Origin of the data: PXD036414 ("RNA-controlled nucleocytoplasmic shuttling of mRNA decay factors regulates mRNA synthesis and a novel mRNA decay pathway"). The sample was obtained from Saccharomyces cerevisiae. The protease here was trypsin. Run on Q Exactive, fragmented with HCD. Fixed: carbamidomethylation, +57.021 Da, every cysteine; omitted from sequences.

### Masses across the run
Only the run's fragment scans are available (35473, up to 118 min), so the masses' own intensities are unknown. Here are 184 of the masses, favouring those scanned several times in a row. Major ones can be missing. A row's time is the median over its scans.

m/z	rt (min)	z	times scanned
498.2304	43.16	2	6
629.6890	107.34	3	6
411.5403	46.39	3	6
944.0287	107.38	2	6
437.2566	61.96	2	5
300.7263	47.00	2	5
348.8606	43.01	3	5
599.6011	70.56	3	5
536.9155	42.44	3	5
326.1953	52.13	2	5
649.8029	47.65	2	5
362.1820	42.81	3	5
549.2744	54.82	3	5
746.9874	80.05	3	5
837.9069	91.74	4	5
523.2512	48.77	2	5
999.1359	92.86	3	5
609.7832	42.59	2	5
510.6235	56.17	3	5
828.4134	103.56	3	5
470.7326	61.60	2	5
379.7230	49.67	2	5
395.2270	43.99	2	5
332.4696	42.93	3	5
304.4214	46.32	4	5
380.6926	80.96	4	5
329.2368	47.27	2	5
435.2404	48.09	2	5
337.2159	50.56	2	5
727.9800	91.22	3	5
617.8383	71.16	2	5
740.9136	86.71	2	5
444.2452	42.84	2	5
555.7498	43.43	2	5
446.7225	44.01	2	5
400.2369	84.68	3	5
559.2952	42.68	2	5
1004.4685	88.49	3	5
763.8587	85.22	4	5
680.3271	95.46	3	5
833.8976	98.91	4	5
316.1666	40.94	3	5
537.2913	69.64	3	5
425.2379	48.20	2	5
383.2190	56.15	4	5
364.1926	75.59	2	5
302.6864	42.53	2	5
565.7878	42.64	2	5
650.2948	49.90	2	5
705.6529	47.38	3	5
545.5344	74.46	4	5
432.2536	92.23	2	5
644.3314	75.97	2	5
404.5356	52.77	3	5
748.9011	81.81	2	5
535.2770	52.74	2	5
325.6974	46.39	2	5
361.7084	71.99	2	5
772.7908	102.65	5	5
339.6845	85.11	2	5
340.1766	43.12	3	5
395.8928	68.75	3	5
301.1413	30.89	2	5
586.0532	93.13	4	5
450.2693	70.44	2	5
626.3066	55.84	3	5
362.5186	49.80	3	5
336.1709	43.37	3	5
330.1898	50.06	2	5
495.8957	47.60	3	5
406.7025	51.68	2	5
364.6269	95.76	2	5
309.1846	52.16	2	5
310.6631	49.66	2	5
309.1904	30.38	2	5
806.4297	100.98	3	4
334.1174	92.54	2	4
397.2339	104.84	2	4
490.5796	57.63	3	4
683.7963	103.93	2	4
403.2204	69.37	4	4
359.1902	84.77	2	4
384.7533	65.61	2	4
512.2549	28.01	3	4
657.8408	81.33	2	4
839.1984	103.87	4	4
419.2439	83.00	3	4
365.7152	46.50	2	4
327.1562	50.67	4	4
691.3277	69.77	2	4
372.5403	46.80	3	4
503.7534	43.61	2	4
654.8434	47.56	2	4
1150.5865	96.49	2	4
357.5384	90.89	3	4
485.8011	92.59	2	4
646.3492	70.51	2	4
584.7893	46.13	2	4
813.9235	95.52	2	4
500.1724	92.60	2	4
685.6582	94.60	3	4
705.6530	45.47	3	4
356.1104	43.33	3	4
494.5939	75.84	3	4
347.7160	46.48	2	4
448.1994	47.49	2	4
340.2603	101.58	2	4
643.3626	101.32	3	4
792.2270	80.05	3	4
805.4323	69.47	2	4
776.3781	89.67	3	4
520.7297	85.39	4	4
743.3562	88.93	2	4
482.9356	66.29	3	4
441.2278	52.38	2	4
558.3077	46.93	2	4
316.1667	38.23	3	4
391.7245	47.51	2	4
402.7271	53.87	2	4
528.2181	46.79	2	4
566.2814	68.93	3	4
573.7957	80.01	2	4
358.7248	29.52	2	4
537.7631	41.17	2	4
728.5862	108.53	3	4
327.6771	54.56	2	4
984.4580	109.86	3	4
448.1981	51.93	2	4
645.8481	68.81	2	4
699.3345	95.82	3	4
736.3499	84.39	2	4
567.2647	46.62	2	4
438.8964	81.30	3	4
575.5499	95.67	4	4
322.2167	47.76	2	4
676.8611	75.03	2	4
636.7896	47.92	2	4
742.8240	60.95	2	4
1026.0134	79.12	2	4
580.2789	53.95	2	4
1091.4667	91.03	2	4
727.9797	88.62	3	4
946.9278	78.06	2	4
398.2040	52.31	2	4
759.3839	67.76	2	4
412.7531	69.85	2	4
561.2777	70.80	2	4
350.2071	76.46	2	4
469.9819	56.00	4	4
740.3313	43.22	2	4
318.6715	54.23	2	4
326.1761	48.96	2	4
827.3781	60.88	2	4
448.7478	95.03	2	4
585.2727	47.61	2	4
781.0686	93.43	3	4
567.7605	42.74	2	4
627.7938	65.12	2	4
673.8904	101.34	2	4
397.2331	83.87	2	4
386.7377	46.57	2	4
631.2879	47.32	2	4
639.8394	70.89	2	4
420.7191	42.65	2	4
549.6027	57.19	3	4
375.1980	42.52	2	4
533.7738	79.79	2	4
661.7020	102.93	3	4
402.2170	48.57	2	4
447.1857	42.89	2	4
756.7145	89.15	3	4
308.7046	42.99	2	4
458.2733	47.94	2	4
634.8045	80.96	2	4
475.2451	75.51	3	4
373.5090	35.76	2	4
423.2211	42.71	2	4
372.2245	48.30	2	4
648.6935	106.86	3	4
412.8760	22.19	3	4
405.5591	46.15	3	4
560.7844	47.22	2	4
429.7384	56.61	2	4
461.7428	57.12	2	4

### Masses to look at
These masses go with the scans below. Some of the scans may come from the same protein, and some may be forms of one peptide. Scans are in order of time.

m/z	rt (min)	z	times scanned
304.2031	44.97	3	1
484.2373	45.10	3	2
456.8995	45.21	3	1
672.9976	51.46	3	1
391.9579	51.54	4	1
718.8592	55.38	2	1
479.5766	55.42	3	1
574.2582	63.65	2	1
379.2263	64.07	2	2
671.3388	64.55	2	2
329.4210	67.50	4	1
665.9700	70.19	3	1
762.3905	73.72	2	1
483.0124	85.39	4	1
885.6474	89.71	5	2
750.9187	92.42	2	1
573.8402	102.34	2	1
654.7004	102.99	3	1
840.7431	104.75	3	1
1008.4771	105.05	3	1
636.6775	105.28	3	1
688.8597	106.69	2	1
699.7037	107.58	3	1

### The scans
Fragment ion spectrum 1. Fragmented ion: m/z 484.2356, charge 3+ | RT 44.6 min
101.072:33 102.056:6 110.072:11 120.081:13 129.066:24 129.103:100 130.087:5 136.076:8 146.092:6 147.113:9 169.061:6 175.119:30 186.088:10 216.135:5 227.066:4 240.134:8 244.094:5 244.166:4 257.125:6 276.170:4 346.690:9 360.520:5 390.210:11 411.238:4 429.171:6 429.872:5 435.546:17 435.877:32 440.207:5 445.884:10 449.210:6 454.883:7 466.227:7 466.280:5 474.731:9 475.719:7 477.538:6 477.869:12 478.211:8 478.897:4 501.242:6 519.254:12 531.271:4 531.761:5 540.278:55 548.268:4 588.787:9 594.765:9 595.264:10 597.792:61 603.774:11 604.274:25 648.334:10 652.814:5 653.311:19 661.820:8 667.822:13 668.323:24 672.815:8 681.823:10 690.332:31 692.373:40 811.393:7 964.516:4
Best candidate: AGQDN(+0.98)GSKPEYKR
How sure: 95%
From: Nucleolar protein 13 (NOP13, P53883)
What each peak is:
597.792: y10 2+
540.278: y9 2+
692.373: y5
101.072: a2
690.332: y12 2+
175.119: y1
129.066: b2
653.311: y11-NH3 2+
681.823: y12-NH3 2+
186.088: internal-GQ
346.690: y5 2+
588.787: y10-H2O 2+
136.076: immonium Y
661.820: y11 2+
102.056: immonium E
257.125: b3
216.135: internal-SK
531.761: y9-NH3 2+
652.814: y11-H2O 2+
466.280: y3
244.094: internal-QD
531.271: y9-H2O 2+
964.516: y8

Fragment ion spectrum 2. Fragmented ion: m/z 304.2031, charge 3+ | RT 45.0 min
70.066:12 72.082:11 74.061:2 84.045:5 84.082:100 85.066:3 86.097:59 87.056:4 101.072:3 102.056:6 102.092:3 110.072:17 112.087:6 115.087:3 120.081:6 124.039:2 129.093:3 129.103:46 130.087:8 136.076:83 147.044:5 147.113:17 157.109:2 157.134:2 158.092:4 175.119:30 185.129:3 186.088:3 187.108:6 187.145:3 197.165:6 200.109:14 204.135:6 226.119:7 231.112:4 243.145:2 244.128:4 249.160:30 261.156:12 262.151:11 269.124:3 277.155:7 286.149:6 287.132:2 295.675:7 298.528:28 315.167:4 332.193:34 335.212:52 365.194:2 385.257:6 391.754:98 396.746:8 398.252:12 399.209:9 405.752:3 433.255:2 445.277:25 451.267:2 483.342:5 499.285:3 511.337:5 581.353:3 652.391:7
Best candidate: KIAGRPLR
How sure: 98%
From: Nucleolar protein 13 (NOP13, P53883)
What each peak is:
84.082: immonium K-NH3
391.754: y7 2+
86.097: immonium L/I
335.212: y6 2+
175.119: y1
298.528: parent-NH3 3+
398.252: internal-IAGR
70.066: immonium P
652.391: y6-NH3
385.257: y3
112.087: immonium R-NH3
158.092: y1-NH3
581.353: y5-NH3
157.109: y1-H2O

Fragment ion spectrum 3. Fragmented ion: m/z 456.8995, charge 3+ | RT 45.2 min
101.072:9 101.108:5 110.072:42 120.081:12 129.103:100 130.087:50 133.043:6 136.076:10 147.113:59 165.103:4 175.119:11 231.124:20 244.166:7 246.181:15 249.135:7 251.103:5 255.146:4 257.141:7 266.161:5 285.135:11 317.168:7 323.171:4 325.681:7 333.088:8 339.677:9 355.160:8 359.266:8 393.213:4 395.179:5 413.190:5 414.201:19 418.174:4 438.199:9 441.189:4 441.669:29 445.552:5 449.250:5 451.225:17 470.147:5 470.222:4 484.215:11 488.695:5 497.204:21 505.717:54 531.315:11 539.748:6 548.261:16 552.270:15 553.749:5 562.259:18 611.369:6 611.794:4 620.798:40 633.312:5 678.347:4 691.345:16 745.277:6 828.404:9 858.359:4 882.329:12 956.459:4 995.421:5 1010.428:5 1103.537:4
Best candidate: KHFQHCGDIVK
How sure: 99%
From: Nucleolar protein 13 (NOP13, P53883)
What each peak is:
129.103: y1-H2O
147.113: y1
505.717: b8 2+
130.087: y1-NH3
110.072: immonium H
620.798: y10 2+
497.204: b8-NH3 2+
414.201: y10 3+
562.259: b9 2+
451.225: parent-NH3 3+
691.345: y6
552.270: y9 2+
246.181: y2
120.081: immonium F
531.315: y5
285.135: internal-HF
339.677: b5 2+
828.404: y7
101.072: immonium Q
333.088: internal-CGD
359.266: y3
257.141: internal-HF-CO
249.135: b2-NH3
133.043: immonium C(cam)
1010.428: b8
553.749: b9-NH3 2+
266.161: b2
470.147: internal-HCGD
101.108: a1
678.347: b5
956.459: y8
470.222: y8-NH3 2+
1103.537: y9
611.794: b10 2+

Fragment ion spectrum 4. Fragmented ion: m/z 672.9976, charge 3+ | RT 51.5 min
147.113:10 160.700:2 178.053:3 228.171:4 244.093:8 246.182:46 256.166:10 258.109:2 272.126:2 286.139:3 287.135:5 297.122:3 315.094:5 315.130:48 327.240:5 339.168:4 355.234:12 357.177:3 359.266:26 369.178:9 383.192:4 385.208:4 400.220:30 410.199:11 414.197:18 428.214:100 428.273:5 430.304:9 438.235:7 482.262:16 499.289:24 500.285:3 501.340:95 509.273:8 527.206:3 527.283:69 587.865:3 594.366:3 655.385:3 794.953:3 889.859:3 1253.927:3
Best candidate: not identified

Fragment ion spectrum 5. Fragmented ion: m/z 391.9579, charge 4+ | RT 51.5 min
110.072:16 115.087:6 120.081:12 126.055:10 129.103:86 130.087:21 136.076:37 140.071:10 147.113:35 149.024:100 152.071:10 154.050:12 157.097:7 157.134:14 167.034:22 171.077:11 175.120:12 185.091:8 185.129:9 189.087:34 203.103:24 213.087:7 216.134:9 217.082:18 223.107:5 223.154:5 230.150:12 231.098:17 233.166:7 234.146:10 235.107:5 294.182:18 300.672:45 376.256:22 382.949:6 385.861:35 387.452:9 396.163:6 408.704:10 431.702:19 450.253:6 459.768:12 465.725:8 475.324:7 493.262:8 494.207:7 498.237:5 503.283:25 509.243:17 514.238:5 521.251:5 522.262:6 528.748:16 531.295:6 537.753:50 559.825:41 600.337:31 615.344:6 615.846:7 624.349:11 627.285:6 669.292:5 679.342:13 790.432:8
Best candidate: SETELSKEDAVTKK
How sure: 99%
From: Nucleolar protein 13 (NOP13, P53883)
What each peak is:
129.103: y1-H2O
559.825: y10 2+
147.113: y1
189.087: a2
503.283: y9 2+
376.256: y3
130.087: y1-NH3
217.082: b2
459.768: y8 2+
624.349: y11 2+
387.452: parent-H2O 4+
493.262: y13 3+
790.432: y7
475.324: y4
615.846: y11-H2O 2+ 13C
450.253: y12 3+
615.344: y11-H2O 2+

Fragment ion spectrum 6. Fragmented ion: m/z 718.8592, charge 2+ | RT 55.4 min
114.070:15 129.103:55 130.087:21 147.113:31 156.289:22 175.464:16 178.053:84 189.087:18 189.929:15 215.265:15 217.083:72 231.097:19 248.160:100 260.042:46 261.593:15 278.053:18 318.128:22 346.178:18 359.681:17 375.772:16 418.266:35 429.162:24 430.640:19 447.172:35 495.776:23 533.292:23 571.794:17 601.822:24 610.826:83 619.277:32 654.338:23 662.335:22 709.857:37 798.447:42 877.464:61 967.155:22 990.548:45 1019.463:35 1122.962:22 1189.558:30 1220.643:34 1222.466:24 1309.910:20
Relative to scan 5, this peptide measures about 128.10 Da lighter. The peaks in common include scan 5's b2 and y1. Shifted by that mass, divided by the ion's charge: that scan's y3 to 248.160 (y2 here), y7 to 662.335 (y6 here), y10 2+ to 495.776 (y9 2+ here).
Best candidate: SETELSKEDAVTK
How sure: 99%
From: Nucleolar protein 13 (NOP13, P53883)
What each peak is:
248.160: y2
610.826: y11 2+
217.083: b2
877.464: y8
129.103: y1-H2O
990.548: y9
709.857: parent-H2O 2+
418.266: y4
447.172: b4
1019.463: b9
1220.643: y11
147.113: y1
1189.558: b11
601.822: y11-H2O 2+
429.162: b4-H2O
495.776: y9 2+
533.292: y5
662.335: y6
318.128: b3
130.087: y1-NH3
231.097: internal-ET
189.087: a2

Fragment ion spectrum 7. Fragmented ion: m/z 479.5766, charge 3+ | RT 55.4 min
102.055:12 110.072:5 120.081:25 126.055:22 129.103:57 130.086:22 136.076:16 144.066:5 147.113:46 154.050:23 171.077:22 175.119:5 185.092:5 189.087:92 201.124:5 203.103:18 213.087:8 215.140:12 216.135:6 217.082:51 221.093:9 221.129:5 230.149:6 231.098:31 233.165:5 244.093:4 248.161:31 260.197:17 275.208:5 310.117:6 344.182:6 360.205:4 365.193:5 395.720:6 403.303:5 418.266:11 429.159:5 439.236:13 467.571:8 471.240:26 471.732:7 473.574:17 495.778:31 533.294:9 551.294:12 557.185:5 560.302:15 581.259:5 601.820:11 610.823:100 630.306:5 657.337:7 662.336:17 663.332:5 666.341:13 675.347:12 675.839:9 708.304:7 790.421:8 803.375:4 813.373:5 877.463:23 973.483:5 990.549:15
The same neutral mass as scan 6, in a different charge state and at about the same time. Recurring here: that scan's y2, y4, y5, y6, y8, y9, y9 2+ and y11 2+.
Best candidate: SETELSKEDAVTK
How sure: 99%
From: Nucleolar protein 13 (NOP13, P53883)
What each peak is:
610.823: y11 2+
189.087: a2
129.103: y1-H2O
217.082: b2
147.113: y1
248.161: y2
495.778: y9 2+
231.098: internal-ET
877.463: y8
130.086: y1-NH3
203.103: internal-ET-CO
662.336: y6
473.574: parent-H2O 3+
990.549: y9
560.302: y10 2+
666.341: y12-H2O 2+
439.236: y8 2+
551.294: y10-H2O 2+
102.055: immonium E
675.347: y12 2+
601.820: y11-H2O 2+
418.266: y4
533.294: y5
213.087: internal-ET-H2O
230.149: y2-H2O
216.135: internal-SK
395.720: y7 2+
344.182: internal-TEL
429.159: b4-H2O
201.124: y4-NH3 2+

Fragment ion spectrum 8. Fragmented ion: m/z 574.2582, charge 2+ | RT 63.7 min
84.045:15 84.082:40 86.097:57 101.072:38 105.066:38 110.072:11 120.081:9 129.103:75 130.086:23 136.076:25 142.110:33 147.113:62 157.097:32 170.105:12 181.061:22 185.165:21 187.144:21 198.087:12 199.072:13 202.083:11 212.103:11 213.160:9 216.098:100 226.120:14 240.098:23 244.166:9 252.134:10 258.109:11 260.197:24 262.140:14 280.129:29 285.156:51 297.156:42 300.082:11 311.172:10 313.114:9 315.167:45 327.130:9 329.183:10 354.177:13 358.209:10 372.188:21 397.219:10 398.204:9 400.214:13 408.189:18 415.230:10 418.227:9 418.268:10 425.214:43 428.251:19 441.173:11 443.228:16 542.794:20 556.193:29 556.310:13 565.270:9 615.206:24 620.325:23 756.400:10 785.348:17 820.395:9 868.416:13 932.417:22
Best candidate: SQFGYAAM(+15.99)EK
How sure: 90%
From: Polyamine transporter 4 (TPO4, Q12256)
What each peak is:
216.098: b2
129.103: y1-H2O
147.113: y1
84.082: immonium K-NH3
101.072: immonium Q
136.076: immonium Y
130.086: y1-NH3
932.417: y8
785.348: y7
84.045: immonium E-H2O
199.072: b2-NH3
868.416: y8-CH4SO
198.087: b2-H2O
120.081: immonium F
565.270: y5

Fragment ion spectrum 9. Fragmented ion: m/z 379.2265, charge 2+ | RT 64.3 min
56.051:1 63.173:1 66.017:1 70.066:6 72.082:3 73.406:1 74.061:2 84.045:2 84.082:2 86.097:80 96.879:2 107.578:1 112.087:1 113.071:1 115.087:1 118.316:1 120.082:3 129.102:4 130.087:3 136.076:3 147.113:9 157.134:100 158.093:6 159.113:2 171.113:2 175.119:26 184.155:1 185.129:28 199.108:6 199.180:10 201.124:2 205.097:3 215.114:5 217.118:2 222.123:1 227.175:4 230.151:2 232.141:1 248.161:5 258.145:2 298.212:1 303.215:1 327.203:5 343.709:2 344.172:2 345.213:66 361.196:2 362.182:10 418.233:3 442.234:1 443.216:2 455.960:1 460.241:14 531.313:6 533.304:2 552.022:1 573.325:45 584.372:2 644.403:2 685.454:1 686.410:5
Best candidate: ALLDPTK
How sure: 99%
From: Nucleolar protein 13 (NOP13, P53883)
What each peak is:
157.134: a2
86.097: immonium L/I
345.213: y3
573.325: y5
185.129: b2
460.241: y4
199.180: internal-LL-CO
147.113: y1
199.108: internal-PT
70.066: immonium P
327.203: y3-H2O
248.161: y2
686.410: y6
129.102: y1-H2O
227.175: internal-LL
130.087: y1-NH3
443.216: y4-NH3
74.061: immonium T
343.709: y6 2+
84.082: immonium K-NH3
230.151: y2-H2O
171.113: internal-PT-CO
298.212: b3
442.234: y4-H2O

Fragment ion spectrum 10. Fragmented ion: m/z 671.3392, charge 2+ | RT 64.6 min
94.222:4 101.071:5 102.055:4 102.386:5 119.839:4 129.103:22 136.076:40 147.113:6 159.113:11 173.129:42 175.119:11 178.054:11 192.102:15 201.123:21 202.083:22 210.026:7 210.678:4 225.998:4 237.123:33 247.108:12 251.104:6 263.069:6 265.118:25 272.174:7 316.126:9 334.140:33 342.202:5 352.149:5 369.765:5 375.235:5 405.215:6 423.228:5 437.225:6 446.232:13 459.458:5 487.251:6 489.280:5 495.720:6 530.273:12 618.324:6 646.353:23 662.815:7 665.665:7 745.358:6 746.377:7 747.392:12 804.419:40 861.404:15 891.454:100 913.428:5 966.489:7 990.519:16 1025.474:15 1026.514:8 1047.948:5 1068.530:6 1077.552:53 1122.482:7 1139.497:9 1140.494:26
Best candidate: YTSVSGTSLSSPR
How sure: 99%
From: RHO1 GDP-GTP exchange protein 2 (ROM2, P51862)
What each peak is:
891.454: y9
1077.552: y11
173.129: internal-SL-CO
136.076: immonium Y
804.419: y8
334.140: b3-H2O
237.123: a2
265.118: b2
646.353: y6
201.123: internal-SL
990.519: y10
446.232: y4
530.273: y11-H2O 2+
747.392: y7
247.108: b2-H2O
175.119: y1
272.174: y2
662.815: parent-NH3 2+
487.251: y10-NH3 2+
437.225: y9-H2O 2+
352.149: b3

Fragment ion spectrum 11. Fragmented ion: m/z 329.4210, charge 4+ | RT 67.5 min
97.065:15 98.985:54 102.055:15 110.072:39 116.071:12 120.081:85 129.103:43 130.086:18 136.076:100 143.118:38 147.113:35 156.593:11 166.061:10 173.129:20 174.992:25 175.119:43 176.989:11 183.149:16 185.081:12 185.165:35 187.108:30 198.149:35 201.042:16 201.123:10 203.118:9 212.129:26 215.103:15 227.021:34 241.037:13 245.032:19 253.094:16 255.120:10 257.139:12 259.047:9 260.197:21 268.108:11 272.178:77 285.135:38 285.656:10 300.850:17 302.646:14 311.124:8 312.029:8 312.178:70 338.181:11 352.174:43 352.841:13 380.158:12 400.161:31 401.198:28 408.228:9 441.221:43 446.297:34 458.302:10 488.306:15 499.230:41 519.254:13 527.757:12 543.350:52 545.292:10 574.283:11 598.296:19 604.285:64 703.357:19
Best candidate: LFHDVVYEHR
How sure: 99%
From: RHO1 GDP-GTP exchange protein 2 (ROM2, P51862)
What each peak is:
136.076: immonium Y
120.081: immonium F
312.178: y2
604.285: y4
441.221: y3
175.119: y1
499.230: internal-FHDV
110.072: immonium H
400.161: internal-FHD
401.198: y9 3+
703.357: y5
102.055: immonium E
302.646: y4 2+
527.757: y8 2+
156.593: y2 2+

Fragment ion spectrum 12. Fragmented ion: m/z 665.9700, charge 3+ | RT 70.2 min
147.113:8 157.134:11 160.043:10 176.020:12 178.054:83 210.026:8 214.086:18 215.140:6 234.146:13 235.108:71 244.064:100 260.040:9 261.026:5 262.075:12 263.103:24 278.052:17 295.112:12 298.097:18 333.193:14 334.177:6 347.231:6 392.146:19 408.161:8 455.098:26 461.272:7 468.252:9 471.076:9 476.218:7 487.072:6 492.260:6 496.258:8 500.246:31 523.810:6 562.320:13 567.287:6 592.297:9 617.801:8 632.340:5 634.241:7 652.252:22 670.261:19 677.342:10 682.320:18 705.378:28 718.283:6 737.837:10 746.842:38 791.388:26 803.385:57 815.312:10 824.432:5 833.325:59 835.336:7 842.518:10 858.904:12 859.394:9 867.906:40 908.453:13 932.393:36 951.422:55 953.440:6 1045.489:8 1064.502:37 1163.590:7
Best candidate: HCPSSTYVICNDTNLSK
How sure: 99%
From: Pentafunctional AROM polypeptide (ARO1, P08566)
What each peak is:
833.325: b7
951.422: y8
1064.502: y9
932.393: b8
791.388: y7
652.252: b6-H2O
670.261: b6
298.097: b2
562.320: y5
234.146: y2
677.342: y6
815.312: b7-H2O
408.161: b7-H2O 2+
147.113: y1
1045.489: b9
461.272: y4
476.218: y8 2+
347.231: y3

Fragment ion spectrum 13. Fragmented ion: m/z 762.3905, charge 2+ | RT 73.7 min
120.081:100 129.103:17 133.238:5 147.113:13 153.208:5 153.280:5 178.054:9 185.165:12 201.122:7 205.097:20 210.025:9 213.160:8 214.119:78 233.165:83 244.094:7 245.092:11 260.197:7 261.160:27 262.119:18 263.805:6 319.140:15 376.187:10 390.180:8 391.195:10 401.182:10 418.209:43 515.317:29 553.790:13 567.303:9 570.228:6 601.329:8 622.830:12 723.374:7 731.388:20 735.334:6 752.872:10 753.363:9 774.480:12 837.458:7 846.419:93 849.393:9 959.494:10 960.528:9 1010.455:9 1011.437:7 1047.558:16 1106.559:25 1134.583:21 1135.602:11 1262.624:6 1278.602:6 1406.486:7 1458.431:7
Best candidate: FNQSSDASQSLVIK
How sure: 99%
From: Exocyst complex component SEC5 (SEC5, P89102)
What each peak is:
120.081: immonium F
1134.583: y11
262.119: b2
129.103: y1-H2O
1047.558: y10
147.113: y1
774.480: y7
622.830: y12-H2O 2+
245.092: b2-NH3
960.528: y9
390.180: b3
260.197: y2

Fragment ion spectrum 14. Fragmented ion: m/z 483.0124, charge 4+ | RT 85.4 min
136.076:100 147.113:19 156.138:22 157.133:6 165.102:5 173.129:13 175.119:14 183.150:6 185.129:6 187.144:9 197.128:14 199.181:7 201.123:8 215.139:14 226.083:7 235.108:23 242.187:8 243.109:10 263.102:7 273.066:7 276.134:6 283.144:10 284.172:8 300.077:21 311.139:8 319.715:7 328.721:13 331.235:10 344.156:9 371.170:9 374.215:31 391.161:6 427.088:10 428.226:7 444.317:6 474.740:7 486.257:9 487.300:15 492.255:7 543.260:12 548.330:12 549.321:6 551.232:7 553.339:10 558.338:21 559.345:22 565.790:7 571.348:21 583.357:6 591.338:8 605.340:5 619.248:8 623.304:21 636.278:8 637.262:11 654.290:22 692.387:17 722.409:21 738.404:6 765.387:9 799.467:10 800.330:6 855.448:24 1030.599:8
Best candidate: LKLDTIDFQYTGHLHK
How sure: 99%
From: UBP3-associated protein BRE5 (BRE5, P53741)
What each peak is:
136.076: immonium Y
855.448: y7
571.348: b5
623.304: y10 2+
147.113: y1
692.387: y6
553.339: b5-H2O
799.467: b7
591.338: y5
284.172: y2
242.187: b2
492.255: y8 2+
565.790: y9 2+
428.226: y7 2+
391.161: internal-DFQ
Probably mixed in: ELYDIALK (2+), giving y3 331.235, y4 444.317, y5 559.345, y6 722.409

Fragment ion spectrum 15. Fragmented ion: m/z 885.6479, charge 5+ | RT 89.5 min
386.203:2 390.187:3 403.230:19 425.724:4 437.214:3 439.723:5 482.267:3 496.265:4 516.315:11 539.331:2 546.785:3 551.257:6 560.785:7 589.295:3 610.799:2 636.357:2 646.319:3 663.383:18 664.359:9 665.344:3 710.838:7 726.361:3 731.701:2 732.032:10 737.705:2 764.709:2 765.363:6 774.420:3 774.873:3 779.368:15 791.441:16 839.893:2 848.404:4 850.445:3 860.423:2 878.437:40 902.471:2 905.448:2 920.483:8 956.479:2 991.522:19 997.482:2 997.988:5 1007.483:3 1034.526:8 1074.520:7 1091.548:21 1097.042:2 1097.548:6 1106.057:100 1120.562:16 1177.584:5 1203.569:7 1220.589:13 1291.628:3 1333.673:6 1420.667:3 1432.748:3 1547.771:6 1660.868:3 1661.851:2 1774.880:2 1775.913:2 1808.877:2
Best candidate: unassigned

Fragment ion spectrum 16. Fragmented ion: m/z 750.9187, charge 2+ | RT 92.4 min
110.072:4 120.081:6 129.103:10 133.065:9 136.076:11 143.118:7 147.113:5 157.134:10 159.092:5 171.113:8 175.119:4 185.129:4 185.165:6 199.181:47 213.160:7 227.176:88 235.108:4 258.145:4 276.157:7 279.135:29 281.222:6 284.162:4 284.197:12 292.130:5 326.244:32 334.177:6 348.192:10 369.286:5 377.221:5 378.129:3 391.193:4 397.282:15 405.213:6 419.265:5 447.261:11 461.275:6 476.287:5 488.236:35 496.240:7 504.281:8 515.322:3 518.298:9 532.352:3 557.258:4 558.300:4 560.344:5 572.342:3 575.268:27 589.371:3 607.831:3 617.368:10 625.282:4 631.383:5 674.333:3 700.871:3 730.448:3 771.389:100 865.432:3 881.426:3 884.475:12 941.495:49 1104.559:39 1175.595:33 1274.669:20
Best candidate: ILVAYGLPVSPDEK
How sure: 99%
From: Pentafunctional AROM polypeptide (ARO1, P08566)
What each peak is:
771.389: y7
227.176: b2
941.495: y9
199.181: a2
1104.559: y10
488.236: y4
1175.595: y11
326.244: b3
575.268: y5
1274.669: y12
397.282: b4
884.475: y8
284.197: internal-LVA
447.261: internal-LVAY
136.076: immonium Y
129.103: y1-H2O
617.368: b6
171.113: internal-VA
276.157: y2
143.118: internal-VA-CO
213.160: internal-LV
496.240: internal-PVSPD
405.213: internal-AYGL
334.177: internal-VAY
185.165: internal-LV-CO
292.130: internal-AYG
147.113: y1
369.286: a4
560.344: b5
557.258: y5-H2O
284.162: internal-PVS
258.145: y2-H2O
625.282: internal-PVSPDE
235.108: internal-AY
589.371: a6
532.352: a5
730.448: b7
674.333: y6

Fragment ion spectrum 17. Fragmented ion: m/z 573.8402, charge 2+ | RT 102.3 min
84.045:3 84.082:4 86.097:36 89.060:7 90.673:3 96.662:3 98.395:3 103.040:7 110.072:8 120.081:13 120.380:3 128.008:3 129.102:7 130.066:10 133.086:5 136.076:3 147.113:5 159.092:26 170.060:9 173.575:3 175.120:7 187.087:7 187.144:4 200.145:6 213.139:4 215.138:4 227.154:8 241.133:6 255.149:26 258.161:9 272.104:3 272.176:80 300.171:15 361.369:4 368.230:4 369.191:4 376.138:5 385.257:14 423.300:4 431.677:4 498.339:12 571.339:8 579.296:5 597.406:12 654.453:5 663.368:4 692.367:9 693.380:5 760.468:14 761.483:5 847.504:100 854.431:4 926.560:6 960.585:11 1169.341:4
Best candidate: WISYVLPIR
How sure: 99%
From: Protein SNQ2 (SNQ2, P32568)
What each peak is:
847.504: y7
272.176: a2
86.097: immonium L/I
159.092: immonium W
300.171: b2
760.468: y6
385.257: y3
498.339: y4
597.406: y5
960.585: y8
175.120: y1
369.191: b3-H2O
368.230: y3-NH3
136.076: immonium Y

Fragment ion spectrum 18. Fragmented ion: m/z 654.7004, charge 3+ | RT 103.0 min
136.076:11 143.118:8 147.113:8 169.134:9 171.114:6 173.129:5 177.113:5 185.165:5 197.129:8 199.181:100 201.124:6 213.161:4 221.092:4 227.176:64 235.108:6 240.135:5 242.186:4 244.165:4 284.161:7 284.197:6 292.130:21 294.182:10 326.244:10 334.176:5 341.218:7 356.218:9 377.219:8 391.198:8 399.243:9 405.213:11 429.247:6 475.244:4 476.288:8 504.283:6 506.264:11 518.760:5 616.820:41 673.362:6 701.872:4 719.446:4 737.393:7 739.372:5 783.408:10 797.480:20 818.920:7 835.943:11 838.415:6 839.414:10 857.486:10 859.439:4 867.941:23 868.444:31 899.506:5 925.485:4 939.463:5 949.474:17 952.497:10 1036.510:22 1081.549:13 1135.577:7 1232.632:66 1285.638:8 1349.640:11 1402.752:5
Compared with scan 16, the neutral mass is about 461.26 Da heavier. The peaks in common include scan 16's b2, b3 and y1. Moved by the same mass: that scan's y4 to 949.474 (y7 here), y5 to 1036.510 (y8 here), y6 to 1135.577 (y9 here), y7 to 1232.632 (y10 here), y9 to 1402.752 (y12 here).
Best candidate: ILVAYGLPVSPDEKWFK
How sure: 90%
From: Pentafunctional AROM polypeptide (ARO1, P08566)
What each peak is:
199.181: a2
1232.632: y10
227.176: b2
616.820: y10 2+
1036.510: y8
292.130: internal-AYG
949.474: y7
405.213: internal-AYGL
136.076: immonium Y
783.408: y13 2+
326.244: b3
294.182: y2
169.134: internal-PV-CO
143.118: internal-VA-CO
391.198: internal-VAYG
197.129: internal-PV
147.113: y1
818.920: y14 2+
1135.577: y9
737.393: y5
284.161: internal-PVS
235.108: internal-AY
171.114: internal-VA
284.197: internal-LVA
673.362: y11 2+
185.165: internal-LV-CO
1402.752: y12
518.760: y8 2+
334.176: internal-VAY
701.872: y12 2+
221.092: internal-YG
475.244: y7 2+
213.161: internal-LV

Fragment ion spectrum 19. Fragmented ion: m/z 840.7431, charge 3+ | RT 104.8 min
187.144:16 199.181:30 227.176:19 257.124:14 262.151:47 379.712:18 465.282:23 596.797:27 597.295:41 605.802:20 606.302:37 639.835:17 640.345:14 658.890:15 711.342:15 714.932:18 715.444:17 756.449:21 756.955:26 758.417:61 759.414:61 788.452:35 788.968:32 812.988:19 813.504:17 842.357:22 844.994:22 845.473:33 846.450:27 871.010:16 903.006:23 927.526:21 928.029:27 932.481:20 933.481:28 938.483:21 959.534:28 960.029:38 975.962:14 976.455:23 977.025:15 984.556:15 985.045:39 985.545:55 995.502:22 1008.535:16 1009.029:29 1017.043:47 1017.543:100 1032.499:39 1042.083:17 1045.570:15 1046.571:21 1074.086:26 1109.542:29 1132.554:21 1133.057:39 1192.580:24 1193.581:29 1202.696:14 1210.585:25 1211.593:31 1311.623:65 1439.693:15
Best candidate: AGQSILCTIHQPSATLFEEFDR
How sure: 90%
From: Protein SNQ2 (SNQ2, P32568)
What each peak is:
1311.623: y11
1133.057: y19 2+ 13C
1032.499: y17 2+
1109.542: y9-H2O
1193.581: b11-NH3 13C
596.797: b11-NH3 2+
1192.580: b11-NH3
976.455: y16 2+ 13C
842.357: y6
1132.554: y19 2+
711.342: y12-H2O 2+
1439.693: y12
975.962: y16 2+
257.124: b3

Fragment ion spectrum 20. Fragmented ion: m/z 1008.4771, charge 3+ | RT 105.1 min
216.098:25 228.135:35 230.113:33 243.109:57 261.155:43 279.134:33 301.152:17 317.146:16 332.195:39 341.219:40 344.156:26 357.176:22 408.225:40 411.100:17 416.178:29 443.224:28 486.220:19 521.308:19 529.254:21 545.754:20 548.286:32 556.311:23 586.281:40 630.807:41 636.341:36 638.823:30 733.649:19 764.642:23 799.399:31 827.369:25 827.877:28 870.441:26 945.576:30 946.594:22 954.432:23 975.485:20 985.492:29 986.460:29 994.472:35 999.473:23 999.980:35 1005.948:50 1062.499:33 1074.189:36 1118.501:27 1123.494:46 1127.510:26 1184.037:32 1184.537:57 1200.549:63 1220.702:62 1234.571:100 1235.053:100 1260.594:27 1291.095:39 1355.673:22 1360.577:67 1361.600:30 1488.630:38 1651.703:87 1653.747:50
Best candidate: VTNQLTNEIDEISNTDIEAM(+15.99)LDHTYK
How sure: 90%
From: Pentafunctional AROM polypeptide (ARO1, P08566)
What each peak is:
1234.571: y21 2+
1184.537: y20 2+ 13C
1005.948: y17 2+
1653.747: y14
1123.494: y9
1291.095: y22 2+
994.472: y8
1062.499: y18 2+
548.286: y4
1184.037: y20 2+
827.877: y14 2+ 13C
443.224: b4
1118.501: y19-NH3 2+
344.156: internal-TNQ
827.369: y14 2+
556.311: b5
357.176: internal-NEI

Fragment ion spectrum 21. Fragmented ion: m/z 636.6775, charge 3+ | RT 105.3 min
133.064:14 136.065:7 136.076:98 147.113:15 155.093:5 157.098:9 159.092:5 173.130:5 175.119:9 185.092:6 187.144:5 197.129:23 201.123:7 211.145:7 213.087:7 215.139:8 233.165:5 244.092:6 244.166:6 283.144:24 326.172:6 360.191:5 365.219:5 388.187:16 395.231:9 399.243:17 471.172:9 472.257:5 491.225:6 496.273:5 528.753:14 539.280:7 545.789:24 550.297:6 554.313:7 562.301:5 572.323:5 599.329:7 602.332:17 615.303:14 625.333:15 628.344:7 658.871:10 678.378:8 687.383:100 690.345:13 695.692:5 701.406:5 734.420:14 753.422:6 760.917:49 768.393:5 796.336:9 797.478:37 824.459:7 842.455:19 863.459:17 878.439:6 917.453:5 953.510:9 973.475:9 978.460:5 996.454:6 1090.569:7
Best candidate: (-17.03)-QIYFGLIHEAKPYFAK
How sure: 99%
From: Protein SNQ2 (SNQ2, P32568)
What each peak is:
687.383: y12 2+
136.076: immonium Y
760.917: y13 2+
545.789: y9 2+
197.129: a2
842.455: y14 2+
602.332: y10 2+
388.187: b3
147.113: y1
625.333: y5
658.871: y11 2+
953.510: y8
678.378: y12-H2O 2+
201.123: y2-NH3
824.459: y7
1090.569: y9
365.219: y3
360.191: a3

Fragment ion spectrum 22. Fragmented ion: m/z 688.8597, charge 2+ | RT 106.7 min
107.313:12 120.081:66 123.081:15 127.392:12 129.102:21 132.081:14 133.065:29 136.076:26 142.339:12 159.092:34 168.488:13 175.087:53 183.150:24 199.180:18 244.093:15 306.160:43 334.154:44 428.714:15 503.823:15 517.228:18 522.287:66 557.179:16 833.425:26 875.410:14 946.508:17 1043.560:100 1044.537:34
Best candidate: FWPLEDVLTEK
How sure: 90%
From: Serine/threonine-protein kinase SKY1 (SKY1, Q03656)
What each peak is:
1043.560: y9
522.287: y9 2+
120.081: immonium F
334.154: b2
306.160: a2
159.092: immonium W
833.425: y7
129.102: y1-H2O
946.508: y8

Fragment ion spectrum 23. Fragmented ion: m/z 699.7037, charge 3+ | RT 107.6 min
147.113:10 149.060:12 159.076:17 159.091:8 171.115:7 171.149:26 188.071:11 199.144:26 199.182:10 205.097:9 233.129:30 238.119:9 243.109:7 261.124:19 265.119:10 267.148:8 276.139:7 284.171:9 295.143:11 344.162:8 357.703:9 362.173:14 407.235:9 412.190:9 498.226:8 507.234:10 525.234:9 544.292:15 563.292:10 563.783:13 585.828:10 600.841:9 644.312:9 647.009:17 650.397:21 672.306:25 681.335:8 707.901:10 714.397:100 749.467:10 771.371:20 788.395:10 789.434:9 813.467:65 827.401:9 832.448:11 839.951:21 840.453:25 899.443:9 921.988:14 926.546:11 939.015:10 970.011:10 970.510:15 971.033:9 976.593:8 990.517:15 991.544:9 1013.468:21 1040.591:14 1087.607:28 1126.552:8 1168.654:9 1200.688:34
Best candidate: ASPYTYFVQNLVGIM(+15.99)LHK
How sure: 99%
From: Protein SNQ2 (SNQ2, P32568)
What each peak is:
714.397: y6
813.467: y7
672.306: internal-PYTYF
840.453: y14 2+ 13C
839.951: y14 2+
650.397: y6-CH4SO
771.371: internal-PYTYFV
647.009: y16 3+
159.076: b2
970.510: y16 2+ 13C
544.292: y4
362.173: internal-PYT
1040.591: y9
926.546: y8
970.011: y16 2+
147.113: y1
749.467: y7-CH4SO
707.901: y12 2+
284.171: y2
407.235: y7 2+
357.703: y6 2+
1168.654: y10
238.119: b3-H2O
525.234: internal-PYTY
789.434: y13 2+
976.593: y9-CH4SO
267.148: y2-NH3
344.162: internal-PYT-H2O

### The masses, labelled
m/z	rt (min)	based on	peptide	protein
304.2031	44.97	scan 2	KIAGRPLR	NOP13
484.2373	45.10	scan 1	AGQDN(+0.98)GSKPEYKR	NOP13
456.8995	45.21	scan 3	KHFQHCGDIVK	NOP13
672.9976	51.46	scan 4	no label	-
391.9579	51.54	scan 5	SETELSKEDAVTKK	NOP13
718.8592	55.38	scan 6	SETELSKEDAVTK	NOP13
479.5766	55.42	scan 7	SETELSKEDAVTK	NOP13
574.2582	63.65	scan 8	SQFGYAAM(+15.99)EK	TPO4
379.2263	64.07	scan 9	ALLDPTK	NOP13
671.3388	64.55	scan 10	YTSVSGTSLSSPR	ROM2
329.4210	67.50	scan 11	LFHDVVYEHR	ROM2
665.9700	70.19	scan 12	HCPSSTYVICNDTNLSK	ARO1
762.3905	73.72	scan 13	FNQSSDASQSLVIK	SEC5
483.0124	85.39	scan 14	LKLDTIDFQYTGHLHK	BRE5
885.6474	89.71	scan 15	no label	-
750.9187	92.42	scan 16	ILVAYGLPVSPDEK	ARO1
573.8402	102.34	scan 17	WISYVLPIR	SNQ2
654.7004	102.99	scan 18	ILVAYGLPVSPDEKWFK	ARO1
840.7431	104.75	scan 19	AGQSILCTIHQPSATLFEEFDR	SNQ2
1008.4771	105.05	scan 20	VTNQLTNEIDEISNTDIEAM(+15.99)LDHTYK	ARO1
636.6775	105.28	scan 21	(-17.03)-QIYFGLIHEAKPYFAK	SNQ2
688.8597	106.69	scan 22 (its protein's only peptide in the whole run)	FWPLEDVLTEK	SKY1 (rests on one peptide)
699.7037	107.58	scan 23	ASPYTYFVQNLVGIM(+15.99)LHK	SNQ2

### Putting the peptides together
- Scans 1, 2, 3, 5, 6, 7 and 9: 6 peptides of Nucleolar protein 13 (NOP13, P53883). These scans cover residues 2-15, 24-30, 257-267, 304-311 and 349-361 of its 403 residues.
- Scans 10 and 11: 2 peptides of RHO1 GDP-GTP exchange protein 2 (ROM2, P51862). These scans cover residues 381-393 and 481-490 of its 1356 residues.
- Scans 12, 16, 18 and 20: 4 peptides of Pentafunctional AROM polypeptide (ARO1, P08566). These scans cover residues 32-48, 224-249 and 327-343 of its 1588 residues.
- Scans 17, 19, 21 and 23: 4 peptides of Protein SNQ2 (SNQ2, P32568). These scans cover residues 388-403, 691-699, 1042-1063 and 1367-1384 of its 1501 residues.